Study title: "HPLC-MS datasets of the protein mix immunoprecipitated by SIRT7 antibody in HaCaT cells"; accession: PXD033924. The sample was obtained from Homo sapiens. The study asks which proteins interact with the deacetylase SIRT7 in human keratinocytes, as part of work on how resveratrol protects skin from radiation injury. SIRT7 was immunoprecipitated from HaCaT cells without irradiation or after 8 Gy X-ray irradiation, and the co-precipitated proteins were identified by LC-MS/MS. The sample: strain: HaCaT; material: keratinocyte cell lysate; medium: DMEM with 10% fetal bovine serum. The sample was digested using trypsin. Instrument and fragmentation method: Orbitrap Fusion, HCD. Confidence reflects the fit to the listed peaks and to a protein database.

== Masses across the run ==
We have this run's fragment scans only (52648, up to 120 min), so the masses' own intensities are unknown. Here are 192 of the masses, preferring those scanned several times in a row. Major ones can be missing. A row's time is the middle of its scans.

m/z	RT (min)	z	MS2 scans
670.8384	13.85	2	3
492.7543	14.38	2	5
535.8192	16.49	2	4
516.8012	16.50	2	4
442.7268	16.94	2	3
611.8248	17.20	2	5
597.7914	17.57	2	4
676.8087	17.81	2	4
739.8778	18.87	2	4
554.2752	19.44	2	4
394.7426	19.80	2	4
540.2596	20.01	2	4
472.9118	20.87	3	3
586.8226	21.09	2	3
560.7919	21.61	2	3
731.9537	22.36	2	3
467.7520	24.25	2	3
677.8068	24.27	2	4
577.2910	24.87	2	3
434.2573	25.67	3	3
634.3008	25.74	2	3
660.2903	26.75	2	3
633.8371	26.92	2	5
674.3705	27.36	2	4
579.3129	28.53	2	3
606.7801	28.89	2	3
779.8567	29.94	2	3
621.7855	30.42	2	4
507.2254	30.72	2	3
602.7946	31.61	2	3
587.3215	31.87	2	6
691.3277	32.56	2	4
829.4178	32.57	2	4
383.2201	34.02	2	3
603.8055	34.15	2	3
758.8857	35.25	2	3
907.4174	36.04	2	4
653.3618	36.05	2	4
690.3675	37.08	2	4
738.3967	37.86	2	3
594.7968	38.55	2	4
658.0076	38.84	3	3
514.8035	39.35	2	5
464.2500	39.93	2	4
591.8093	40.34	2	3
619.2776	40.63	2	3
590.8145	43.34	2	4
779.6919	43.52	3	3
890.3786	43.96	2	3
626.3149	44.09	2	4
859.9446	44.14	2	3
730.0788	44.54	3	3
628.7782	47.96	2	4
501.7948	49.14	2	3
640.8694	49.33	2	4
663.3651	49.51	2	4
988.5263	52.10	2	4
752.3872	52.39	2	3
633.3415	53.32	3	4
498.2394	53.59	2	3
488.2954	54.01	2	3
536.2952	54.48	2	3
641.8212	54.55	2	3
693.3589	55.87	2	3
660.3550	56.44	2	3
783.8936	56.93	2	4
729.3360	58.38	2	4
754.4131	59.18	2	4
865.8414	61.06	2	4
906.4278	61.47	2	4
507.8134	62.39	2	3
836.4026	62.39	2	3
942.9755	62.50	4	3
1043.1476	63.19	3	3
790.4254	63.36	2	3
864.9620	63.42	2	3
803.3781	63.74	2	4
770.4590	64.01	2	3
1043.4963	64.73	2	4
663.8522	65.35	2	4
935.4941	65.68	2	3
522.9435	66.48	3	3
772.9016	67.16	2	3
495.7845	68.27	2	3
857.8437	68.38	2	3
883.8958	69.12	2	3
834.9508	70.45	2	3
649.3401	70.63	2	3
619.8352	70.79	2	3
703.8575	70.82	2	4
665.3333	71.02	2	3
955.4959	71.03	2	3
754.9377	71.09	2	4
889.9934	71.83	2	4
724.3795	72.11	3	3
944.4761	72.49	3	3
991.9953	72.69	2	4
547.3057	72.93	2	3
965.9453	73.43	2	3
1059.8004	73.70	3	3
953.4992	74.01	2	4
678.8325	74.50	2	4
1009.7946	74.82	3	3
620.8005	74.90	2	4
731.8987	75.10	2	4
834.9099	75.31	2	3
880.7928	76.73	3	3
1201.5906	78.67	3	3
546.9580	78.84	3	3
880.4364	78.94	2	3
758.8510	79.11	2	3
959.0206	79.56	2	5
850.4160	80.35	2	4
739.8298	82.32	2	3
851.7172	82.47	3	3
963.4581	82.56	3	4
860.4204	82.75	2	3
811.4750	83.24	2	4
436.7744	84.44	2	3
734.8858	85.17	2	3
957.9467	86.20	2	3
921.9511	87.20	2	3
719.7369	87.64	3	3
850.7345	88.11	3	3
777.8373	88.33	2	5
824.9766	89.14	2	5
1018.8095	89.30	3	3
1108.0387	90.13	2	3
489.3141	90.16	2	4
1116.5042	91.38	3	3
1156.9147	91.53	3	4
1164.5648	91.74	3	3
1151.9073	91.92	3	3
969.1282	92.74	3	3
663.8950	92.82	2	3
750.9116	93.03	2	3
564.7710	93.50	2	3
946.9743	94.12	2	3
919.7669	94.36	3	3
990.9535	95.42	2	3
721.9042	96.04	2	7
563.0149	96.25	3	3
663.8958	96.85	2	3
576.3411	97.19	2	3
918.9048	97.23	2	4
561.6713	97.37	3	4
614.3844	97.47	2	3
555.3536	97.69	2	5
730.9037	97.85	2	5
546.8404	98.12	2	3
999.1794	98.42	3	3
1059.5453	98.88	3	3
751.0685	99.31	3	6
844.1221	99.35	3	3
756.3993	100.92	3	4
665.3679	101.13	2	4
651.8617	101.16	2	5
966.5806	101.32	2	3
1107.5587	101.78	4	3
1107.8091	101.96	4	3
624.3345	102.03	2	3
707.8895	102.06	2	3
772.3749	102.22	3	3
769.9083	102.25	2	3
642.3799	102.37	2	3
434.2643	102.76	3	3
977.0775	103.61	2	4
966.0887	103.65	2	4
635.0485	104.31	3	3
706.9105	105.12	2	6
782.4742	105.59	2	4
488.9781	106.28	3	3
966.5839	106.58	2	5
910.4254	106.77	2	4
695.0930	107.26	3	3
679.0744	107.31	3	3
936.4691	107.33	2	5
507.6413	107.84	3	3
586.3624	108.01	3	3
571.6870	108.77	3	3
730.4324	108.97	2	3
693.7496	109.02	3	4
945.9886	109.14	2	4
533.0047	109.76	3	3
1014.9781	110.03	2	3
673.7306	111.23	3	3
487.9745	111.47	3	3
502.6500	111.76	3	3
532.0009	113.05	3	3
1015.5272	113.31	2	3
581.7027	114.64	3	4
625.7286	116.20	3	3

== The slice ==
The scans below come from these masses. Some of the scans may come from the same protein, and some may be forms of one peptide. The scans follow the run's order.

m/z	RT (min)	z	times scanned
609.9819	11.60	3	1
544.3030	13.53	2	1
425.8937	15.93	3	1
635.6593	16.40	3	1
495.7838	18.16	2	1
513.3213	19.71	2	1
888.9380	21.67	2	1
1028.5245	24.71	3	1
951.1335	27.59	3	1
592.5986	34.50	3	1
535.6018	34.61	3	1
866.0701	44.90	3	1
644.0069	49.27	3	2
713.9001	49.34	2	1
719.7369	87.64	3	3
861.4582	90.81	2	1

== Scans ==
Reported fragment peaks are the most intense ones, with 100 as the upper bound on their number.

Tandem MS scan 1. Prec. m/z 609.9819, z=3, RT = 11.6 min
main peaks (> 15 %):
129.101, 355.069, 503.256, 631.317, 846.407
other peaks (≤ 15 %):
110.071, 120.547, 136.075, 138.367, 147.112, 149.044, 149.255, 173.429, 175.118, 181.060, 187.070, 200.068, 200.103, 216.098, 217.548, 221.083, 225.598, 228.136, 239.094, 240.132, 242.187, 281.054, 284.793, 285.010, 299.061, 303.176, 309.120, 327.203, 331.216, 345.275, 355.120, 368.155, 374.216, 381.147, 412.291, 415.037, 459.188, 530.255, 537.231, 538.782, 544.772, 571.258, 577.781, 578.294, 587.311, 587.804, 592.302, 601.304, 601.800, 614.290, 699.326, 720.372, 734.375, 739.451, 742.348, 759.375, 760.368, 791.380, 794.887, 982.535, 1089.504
Peptide: LKAVQAQGGESQQEAQR
ID confidence: near certain, 99%
From: Nuclear mitotic apparatus protein 1 (NUMA1, Q14980)
Interpreted peaks:
175.118: y1
242.187: b2
303.176: y2
374.216: y3
412.291: b4
503.256: y4
614.290: y5-NH3
631.317: y5
739.451: b7
742.348: y6-NH3
759.375: y6
846.407: y7
982.535: b10
1089.504: y10

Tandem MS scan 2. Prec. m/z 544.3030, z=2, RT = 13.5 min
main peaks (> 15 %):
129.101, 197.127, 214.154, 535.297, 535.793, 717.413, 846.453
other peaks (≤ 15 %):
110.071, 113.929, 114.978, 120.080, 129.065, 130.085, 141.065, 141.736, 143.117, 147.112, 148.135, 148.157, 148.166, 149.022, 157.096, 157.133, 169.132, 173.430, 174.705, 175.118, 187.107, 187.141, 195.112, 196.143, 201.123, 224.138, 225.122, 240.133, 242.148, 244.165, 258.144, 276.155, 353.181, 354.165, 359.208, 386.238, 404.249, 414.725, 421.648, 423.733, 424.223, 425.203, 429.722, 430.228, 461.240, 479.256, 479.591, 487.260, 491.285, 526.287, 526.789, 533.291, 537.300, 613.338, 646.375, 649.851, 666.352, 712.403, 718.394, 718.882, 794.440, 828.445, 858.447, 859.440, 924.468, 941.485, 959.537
Peptide: QLEALEKEK
ID confidence: near certain, 99%
From: Nuclear mitotic apparatus protein 1 (NUMA1, Q14980)
Interpreted peaks:
129.101: y1-H2O
130.085: y1-NH3
147.112: y1
214.154: a2
224.138: b2-H2O
225.122: b2-NH3
242.148: b2
258.144: y2-H2O
276.155: y2
353.181: b3-H2O
354.165: b3-NH3
359.208: y6^2
386.238: y3-H2O
404.249: y3
414.725: y7-H2O^2
423.733: y7^2
424.223: b4-H2O
425.203: b4-NH3
533.291: y4
535.297: precursor-H2O^2
535.793: precursor-NH3^2
537.300: b5-H2O
646.375: y5
717.413: y6
794.440: b7-H2O
828.445: y7-H2O
846.453: y7
924.468: b8-NH3
941.485: b8
959.537: y8

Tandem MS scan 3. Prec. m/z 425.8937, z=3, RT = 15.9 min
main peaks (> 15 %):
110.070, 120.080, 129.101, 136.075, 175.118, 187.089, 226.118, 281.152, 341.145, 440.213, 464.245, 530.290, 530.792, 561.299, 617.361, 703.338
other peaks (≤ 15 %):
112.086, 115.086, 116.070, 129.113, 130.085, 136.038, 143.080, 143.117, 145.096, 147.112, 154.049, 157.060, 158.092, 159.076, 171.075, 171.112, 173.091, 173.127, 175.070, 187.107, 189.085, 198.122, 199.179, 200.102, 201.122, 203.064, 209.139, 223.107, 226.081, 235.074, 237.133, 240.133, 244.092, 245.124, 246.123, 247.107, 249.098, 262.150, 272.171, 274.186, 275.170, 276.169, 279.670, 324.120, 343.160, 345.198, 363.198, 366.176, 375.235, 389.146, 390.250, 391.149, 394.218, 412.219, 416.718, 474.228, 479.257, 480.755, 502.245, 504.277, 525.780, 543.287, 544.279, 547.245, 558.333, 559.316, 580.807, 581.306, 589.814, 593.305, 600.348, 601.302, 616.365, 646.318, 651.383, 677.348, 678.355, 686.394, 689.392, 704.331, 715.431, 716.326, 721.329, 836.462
Peptide: PQDVFKPTTSR
ID confidence: near certain, 99%
From: SUN domain-containing protein 1 (SUN1, O94901)
Interpreted peaks:
112.086: immonium R-NH3
120.080: immonium F
129.113: immonium R
158.092: y1-NH3
175.118: y1
198.122: a2
226.118: b2
245.124: y2-NH3
262.150: y2
281.152: y5^2
324.120: b3-NH3
341.145: b3
343.160: internal QDV
345.198: y6^2
363.198: y3
375.235: internal VFK
412.219: a4
440.213: b4
464.245: y4
525.780: y9^2
543.287: y5-H2O
561.299: y5
580.807: y10-H2O^2
581.306: y10-H2O^2 iso1
589.814: y10^2
689.392: y6
836.462: y7

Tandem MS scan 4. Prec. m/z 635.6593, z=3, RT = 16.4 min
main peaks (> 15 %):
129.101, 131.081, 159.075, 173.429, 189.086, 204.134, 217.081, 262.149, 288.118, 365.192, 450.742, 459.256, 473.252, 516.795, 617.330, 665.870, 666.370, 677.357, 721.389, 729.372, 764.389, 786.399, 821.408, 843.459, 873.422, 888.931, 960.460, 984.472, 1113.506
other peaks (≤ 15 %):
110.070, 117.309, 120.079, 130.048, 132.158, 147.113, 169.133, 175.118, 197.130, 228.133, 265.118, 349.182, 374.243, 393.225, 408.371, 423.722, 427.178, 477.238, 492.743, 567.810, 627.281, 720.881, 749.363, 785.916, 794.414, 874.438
Peptide: KFSKEEPVSSGPEEAVGK
ID confidence: near certain, 99%
From: Nucleolar protein 56 (NOP56, O00567)
Interpreted peaks:
120.079: immonium F
129.101: y1-H2O
147.113: y1
204.134: y2
228.133: internal AVG
365.192: y7^2
374.243: y4
423.722: b7^2
427.178: internal PEEA
473.252: b8^2
729.372: y7
786.399: y8
873.422: y9
888.931: y17^2
960.460: y10

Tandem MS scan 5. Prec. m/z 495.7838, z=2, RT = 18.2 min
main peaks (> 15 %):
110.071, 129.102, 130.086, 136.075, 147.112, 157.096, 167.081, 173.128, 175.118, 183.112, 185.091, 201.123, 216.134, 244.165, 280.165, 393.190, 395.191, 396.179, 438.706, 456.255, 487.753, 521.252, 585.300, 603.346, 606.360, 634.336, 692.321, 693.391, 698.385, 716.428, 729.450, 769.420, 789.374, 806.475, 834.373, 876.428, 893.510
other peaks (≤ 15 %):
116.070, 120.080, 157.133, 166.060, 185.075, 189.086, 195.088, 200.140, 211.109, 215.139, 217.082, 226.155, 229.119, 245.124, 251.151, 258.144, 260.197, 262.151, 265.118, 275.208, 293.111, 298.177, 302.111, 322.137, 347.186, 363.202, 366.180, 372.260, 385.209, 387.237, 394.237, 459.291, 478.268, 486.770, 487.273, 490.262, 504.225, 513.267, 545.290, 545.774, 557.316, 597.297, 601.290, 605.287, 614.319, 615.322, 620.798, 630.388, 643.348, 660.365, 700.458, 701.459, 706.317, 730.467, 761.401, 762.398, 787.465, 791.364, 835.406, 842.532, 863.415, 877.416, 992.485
Peptide: PSISFSKPK
ID confidence: near certain, 99%
From: Nucleolar protein 56 (NOP56, O00567)
Interpreted peaks:
120.080: immonium F
129.102: y1-H2O
130.086: y1-NH3
147.112: y1
157.096: a2
167.081: b2-H2O
185.091: b2
226.155: y2-H2O
244.165: y2
280.165: b3-H2O
298.177: b3
322.137: internal SFS
363.202: internal FSK
372.260: y3
385.209: b4
459.291: y4
487.273: precursor-NH3^2
606.360: y5
693.391: y6
806.475: y7
893.510: y8

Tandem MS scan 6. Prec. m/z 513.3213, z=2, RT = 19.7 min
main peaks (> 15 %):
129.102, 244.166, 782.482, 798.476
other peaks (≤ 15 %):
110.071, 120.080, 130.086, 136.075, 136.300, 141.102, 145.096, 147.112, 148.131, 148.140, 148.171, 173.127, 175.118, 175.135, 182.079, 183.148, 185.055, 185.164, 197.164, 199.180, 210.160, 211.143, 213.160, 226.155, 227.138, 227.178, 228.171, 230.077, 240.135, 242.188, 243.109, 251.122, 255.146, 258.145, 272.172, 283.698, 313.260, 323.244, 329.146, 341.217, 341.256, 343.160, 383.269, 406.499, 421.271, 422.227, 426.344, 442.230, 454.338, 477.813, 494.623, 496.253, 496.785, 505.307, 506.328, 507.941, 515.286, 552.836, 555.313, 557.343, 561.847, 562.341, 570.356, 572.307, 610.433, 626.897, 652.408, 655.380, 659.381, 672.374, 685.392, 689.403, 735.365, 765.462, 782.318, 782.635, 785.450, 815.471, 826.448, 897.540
Peptide: KVLLGVGDPK
ID confidence: near certain, 99%
From: Nucleolar protein 56 (NOP56, O00567)
Interpreted peaks:
129.102: y1-H2O
130.086: y1-NH3
147.112: y1
185.164: internal VL-CO
199.180: internal LL-CO
210.160: b2-H2O
211.143: b2-NH3
213.160: internal VL
226.155: y2-H2O
227.138: y2-NH3
227.178: internal LL
228.171: b2
244.166: y2
258.145: y5^2
313.260: a3
323.244: b3-H2O
329.146: internal GVGD
341.256: b3
383.269: internal VLLG
426.344: a4
454.338: b4
515.286: y5
572.307: y6
610.433: b6
685.392: y7
765.462: b8-NH3
782.482: b8
798.476: y8
897.540: y9

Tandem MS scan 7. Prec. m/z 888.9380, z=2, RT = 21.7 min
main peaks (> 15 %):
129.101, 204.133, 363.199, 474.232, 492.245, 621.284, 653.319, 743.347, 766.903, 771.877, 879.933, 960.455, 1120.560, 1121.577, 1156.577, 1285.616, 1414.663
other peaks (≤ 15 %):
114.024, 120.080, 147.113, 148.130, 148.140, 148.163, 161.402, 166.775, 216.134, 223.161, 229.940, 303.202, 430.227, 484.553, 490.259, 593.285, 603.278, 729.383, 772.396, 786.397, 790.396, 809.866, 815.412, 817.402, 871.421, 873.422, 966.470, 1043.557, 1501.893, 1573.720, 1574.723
Against scan 4, this peptide measures about 128.09 Da lighter. The peaks in common include scan 4's y1, y2, y7, y8, y9 and y10.
Peptide: FSKEEPVSSGPEEAVGK
ID confidence: near certain, 99%
From: Nucleolar protein 56 (NOP56, O00567)
Interpreted peaks:
120.080: immonium F
129.101: y1-H2O
147.113: y1
204.133: y2
216.134: internal SK
303.202: y3
363.199: b3
474.232: b4-H2O
492.245: b4
593.285: a5
603.278: b5-H2O
621.284: b5
729.383: y7
771.877: y15^2
786.397: y8
815.412: y16^2
817.402: b7
873.422: y9
879.933: precursor-H2O^2
960.455: y10
1156.577: y12
1285.616: y13
1414.663: y14
1573.720: b15
1574.723: b15 iso1

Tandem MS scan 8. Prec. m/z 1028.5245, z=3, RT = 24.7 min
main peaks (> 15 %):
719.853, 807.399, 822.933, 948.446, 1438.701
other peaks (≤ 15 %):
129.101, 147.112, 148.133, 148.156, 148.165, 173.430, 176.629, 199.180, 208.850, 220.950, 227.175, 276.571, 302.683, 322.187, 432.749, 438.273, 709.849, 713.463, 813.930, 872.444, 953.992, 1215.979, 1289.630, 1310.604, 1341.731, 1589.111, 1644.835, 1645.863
Peptide: no peptide assigned

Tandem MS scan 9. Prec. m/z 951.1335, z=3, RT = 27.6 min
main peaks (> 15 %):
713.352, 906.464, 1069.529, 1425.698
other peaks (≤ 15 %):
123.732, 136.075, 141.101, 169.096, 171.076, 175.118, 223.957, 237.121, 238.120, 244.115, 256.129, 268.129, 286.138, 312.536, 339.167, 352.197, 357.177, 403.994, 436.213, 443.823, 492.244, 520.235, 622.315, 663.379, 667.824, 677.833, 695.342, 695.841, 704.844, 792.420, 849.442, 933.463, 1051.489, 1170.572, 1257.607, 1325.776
Peptide: no peptide assigned

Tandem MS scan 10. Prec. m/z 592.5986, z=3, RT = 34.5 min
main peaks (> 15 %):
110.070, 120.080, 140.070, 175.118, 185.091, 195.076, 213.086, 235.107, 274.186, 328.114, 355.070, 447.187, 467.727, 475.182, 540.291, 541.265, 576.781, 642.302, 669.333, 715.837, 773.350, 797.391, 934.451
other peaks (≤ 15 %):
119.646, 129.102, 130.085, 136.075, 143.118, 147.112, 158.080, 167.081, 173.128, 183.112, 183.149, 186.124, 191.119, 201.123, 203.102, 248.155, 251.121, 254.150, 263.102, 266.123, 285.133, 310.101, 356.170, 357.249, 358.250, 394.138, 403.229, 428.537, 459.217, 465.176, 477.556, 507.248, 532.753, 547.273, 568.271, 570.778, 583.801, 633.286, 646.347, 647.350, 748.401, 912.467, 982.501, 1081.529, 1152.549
Peptide: ETDFMAFHQEHEVR
ID confidence: near certain, 99%
From: SUN domain-containing protein 1 (SUN1, O94901)
Interpreted peaks:
110.070: immonium H
120.080: immonium F
175.118: y1
203.102: a2
213.086: b2-H2O
235.107: internal DF-CO
263.102: internal DF
266.123: internal HQ
274.186: y2
285.133: internal FH
328.114: b3-H2O
356.170: internal AFH
403.229: y3
459.217: y7-NH3^2
467.727: y7^2
475.182: b4-H2O
477.556: y11^3
532.753: y8-NH3^2
540.291: y4
541.265: y8^2
568.271: y9-NH3^2
576.781: y9^2
642.302: y10^2
669.333: y5
715.837: y11^2
773.350: y12^2
797.391: y6
934.451: y7
1081.529: y8
1152.549: y9

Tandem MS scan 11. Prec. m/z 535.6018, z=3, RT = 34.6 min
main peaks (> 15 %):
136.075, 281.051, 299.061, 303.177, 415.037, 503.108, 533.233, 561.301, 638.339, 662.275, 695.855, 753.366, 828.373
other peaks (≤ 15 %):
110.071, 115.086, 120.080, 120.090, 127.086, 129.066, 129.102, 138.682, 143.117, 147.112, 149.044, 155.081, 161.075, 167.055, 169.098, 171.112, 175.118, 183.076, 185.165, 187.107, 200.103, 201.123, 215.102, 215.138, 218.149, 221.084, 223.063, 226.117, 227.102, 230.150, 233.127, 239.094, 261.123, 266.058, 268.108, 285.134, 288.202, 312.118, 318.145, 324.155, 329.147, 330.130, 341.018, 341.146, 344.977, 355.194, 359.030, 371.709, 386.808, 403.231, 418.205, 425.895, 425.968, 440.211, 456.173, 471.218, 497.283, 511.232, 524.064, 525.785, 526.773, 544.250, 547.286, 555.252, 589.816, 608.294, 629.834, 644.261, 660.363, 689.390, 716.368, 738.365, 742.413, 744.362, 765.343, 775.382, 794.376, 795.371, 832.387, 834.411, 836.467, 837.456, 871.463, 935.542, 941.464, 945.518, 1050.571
Compared with scan 3, this peptide measures about 329.12 Da heavier. Shared peaks include scan 3's y1, y5, y6, y7, y9^2 and y10^2.
Peptide: VDDPQDVFKPTTSR
ID confidence: near certain, 99%
From: SUN domain-containing protein 1 (SUN1, O94901)
Interpreted peaks:
120.080: immonium F
175.118: y1
187.107: a2
215.102: b2
312.118: b3-H2O
330.130: b3
341.146: internal DPQ
425.895: y11^3
456.173: internal DDPQ
525.785: y9^2
561.301: y5
589.816: y10^2
629.834: y11-NH3^2
638.339: y11^2
689.390: y6
695.855: y12^2
744.362: y13-H2O^2
753.366: y13^2
836.467: y7
935.542: y8
1050.571: y9
Looks chimeric with: FHPEPYGLEDDQR, charge 3, m/z 534.91; its peaks: b2 285.134, y2 303.177, y3 418.205, b4 511.232, y4 533.233, y5 662.275, b7 828.373, y7 832.387

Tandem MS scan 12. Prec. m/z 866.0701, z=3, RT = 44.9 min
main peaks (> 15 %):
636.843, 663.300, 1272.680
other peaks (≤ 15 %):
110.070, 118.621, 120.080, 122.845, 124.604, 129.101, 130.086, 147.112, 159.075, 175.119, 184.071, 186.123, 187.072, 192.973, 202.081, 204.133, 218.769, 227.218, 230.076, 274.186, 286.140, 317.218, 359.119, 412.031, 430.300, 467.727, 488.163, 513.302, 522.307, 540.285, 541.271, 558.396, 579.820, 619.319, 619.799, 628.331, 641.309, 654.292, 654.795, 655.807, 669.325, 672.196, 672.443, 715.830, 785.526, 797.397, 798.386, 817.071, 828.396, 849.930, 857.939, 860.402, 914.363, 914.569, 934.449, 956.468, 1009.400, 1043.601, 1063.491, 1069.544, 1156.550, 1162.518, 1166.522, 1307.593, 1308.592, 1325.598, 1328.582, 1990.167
Against scan 10, this peptide measures about 820.41 Da heavier. Shared peaks include that scan's y2, y4, y5, y6, y7, y7^2, y8^2 and y11^2.
Peptide: DAVGQPPRETDFMAFHQEHEVR
ID confidence: near certain, 99%
From: SUN domain-containing protein 1 (SUN1, O94901)
Interpreted peaks:
110.070: immonium H
120.080: immonium F
159.075: a2
175.119: y1
187.072: b2
274.186: y2
286.140: b3
467.727: y7^2
540.285: y4
541.271: y8^2
669.325: y5
715.830: y11^2
797.397: y6
860.402: precursor-NH3^3
934.449: y7
1063.491: y17^2
1166.522: b11

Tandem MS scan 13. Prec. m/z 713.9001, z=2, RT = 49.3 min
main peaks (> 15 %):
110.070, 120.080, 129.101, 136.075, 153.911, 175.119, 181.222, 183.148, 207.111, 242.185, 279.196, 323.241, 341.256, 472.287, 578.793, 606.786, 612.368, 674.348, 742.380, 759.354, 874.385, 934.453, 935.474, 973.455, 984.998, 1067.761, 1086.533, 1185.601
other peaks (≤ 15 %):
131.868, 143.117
Peptide: KLVIVN(+0.98)GDDPLSR
ID confidence: near certain, 99%
From: DNA-directed RNA polymerase II subunit RPB1 (POLR2A, P24928)
Interpreted peaks:
175.119: y1
242.185: b2
323.241: b3-H2O
341.256: b3
472.287: y4
759.354: y7
874.385: y8
973.455: y9
1086.533: y10
1185.601: y11

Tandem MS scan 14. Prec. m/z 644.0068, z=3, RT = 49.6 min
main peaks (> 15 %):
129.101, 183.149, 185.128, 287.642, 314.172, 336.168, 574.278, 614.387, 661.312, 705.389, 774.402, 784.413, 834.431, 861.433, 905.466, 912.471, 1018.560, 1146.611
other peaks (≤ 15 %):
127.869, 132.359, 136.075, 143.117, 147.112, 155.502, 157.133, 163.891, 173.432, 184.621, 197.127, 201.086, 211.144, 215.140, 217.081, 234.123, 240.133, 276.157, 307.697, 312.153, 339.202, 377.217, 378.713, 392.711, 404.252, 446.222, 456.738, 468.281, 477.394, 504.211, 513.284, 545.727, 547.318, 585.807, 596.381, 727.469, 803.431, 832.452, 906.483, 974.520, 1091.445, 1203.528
Peptide: RASMQPIQIAEGTGITTR
ID confidence: very likely, 90%
From: Nuclear mitotic apparatus protein 1 (NUMA1, Q14980)
Interpreted peaks:
287.642: b5^2
314.172: internal IAE
336.168: b6^2
339.202: internal QPI
377.217: y3
392.711: b7^2
446.222: b4
456.738: b8^2
513.284: b9^2
547.318: y5
574.278: b5
705.389: y7
784.413: b7
834.431: y8
905.466: y9
912.471: b8
1018.560: y10
1146.611: y11

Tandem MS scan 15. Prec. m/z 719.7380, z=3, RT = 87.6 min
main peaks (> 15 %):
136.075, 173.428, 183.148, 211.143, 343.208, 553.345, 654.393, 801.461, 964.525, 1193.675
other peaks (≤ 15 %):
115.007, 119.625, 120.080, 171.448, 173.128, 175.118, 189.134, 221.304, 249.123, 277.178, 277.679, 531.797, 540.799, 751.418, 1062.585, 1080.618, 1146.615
Peptide: LPPKVESLESLYFTPIPAR
ID confidence: very likely, 90%
From: Nuclear mitotic apparatus protein 1 (NUMA1, Q14980)
Interpreted peaks:
120.080: immonium F
136.075: immonium Y
175.118: y1
183.148: a2
211.143: b2
249.123: internal FT
277.178: y5^2
343.208: y3
531.797: b10-H2O^2
540.799: b10^2
553.345: y5
654.393: y6
801.461: y7
964.525: y8
1062.585: b10-H2O
1193.675: b11

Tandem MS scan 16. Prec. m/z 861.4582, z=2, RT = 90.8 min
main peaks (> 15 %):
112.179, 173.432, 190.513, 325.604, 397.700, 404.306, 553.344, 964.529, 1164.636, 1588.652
Peptide: VESLESLYFTPIPAR
ID confidence: toss-up, 60%
Lower-ranked matches: other (toss-up, 40%)
From: Nuclear mitotic apparatus protein 1 (NUMA1, Q14980), if the peptide is right
Interpreted peaks:
553.344: y5
964.529: y8
1164.636: y10

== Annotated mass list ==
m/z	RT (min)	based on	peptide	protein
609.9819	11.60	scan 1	LKAVQAQGGESQQEAQR	NUMA1
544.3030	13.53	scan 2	QLEALEKEK	NUMA1
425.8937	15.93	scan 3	PQDVFKPTTSR	SUN1
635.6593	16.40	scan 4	KFSKEEPVSSGPEEAVGK	NOP56
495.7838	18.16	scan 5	PSISFSKPK	NOP56
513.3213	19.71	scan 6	KVLLGVGDPK	NOP56
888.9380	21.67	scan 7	FSKEEPVSSGPEEAVGK	NOP56
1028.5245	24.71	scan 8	unlabelled	-
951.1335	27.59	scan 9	unlabelled	-
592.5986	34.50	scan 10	ETDFMAFHQEHEVR	SUN1
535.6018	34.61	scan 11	VDDPQDVFKPTTSR	SUN1
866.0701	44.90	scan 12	DAVGQPPRETDFMAFHQEHEVR	SUN1
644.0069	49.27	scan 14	RASMQPIQIAEGTGITTR	NUMA1
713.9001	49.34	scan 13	KLVIVN(+0.98)GDDPLSR	POLR2A
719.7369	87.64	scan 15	LPPKVESLESLYFTPIPAR	NUMA1
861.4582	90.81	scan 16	VESLESLYFTPIPAR (uncertain)	NUMA1, if the peptide is right

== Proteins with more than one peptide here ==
- Scans 1, 2, 14 and 15: 4 peptides of Nuclear mitotic apparatus protein 1 (NUMA1, Q14980). These scans cover residues 605-613, 1572-1588, 1763-1781 and 1967-1984 of its 2115 residues. Scan 16 may belong here too.
- Scans 3, 10, 11 and 12: 4 peptides of SUN domain-containing protein 1 (SUN1, O94901). These scans cover residues 332-345 and 413-434 of its 785 residues.
- Scans 4, 5, 6 and 7: 4 peptides of Nucleolar protein 56 (NOP56, O00567). These scans cover residues 90-99, 499-507 and 561-578 of its 594 residues.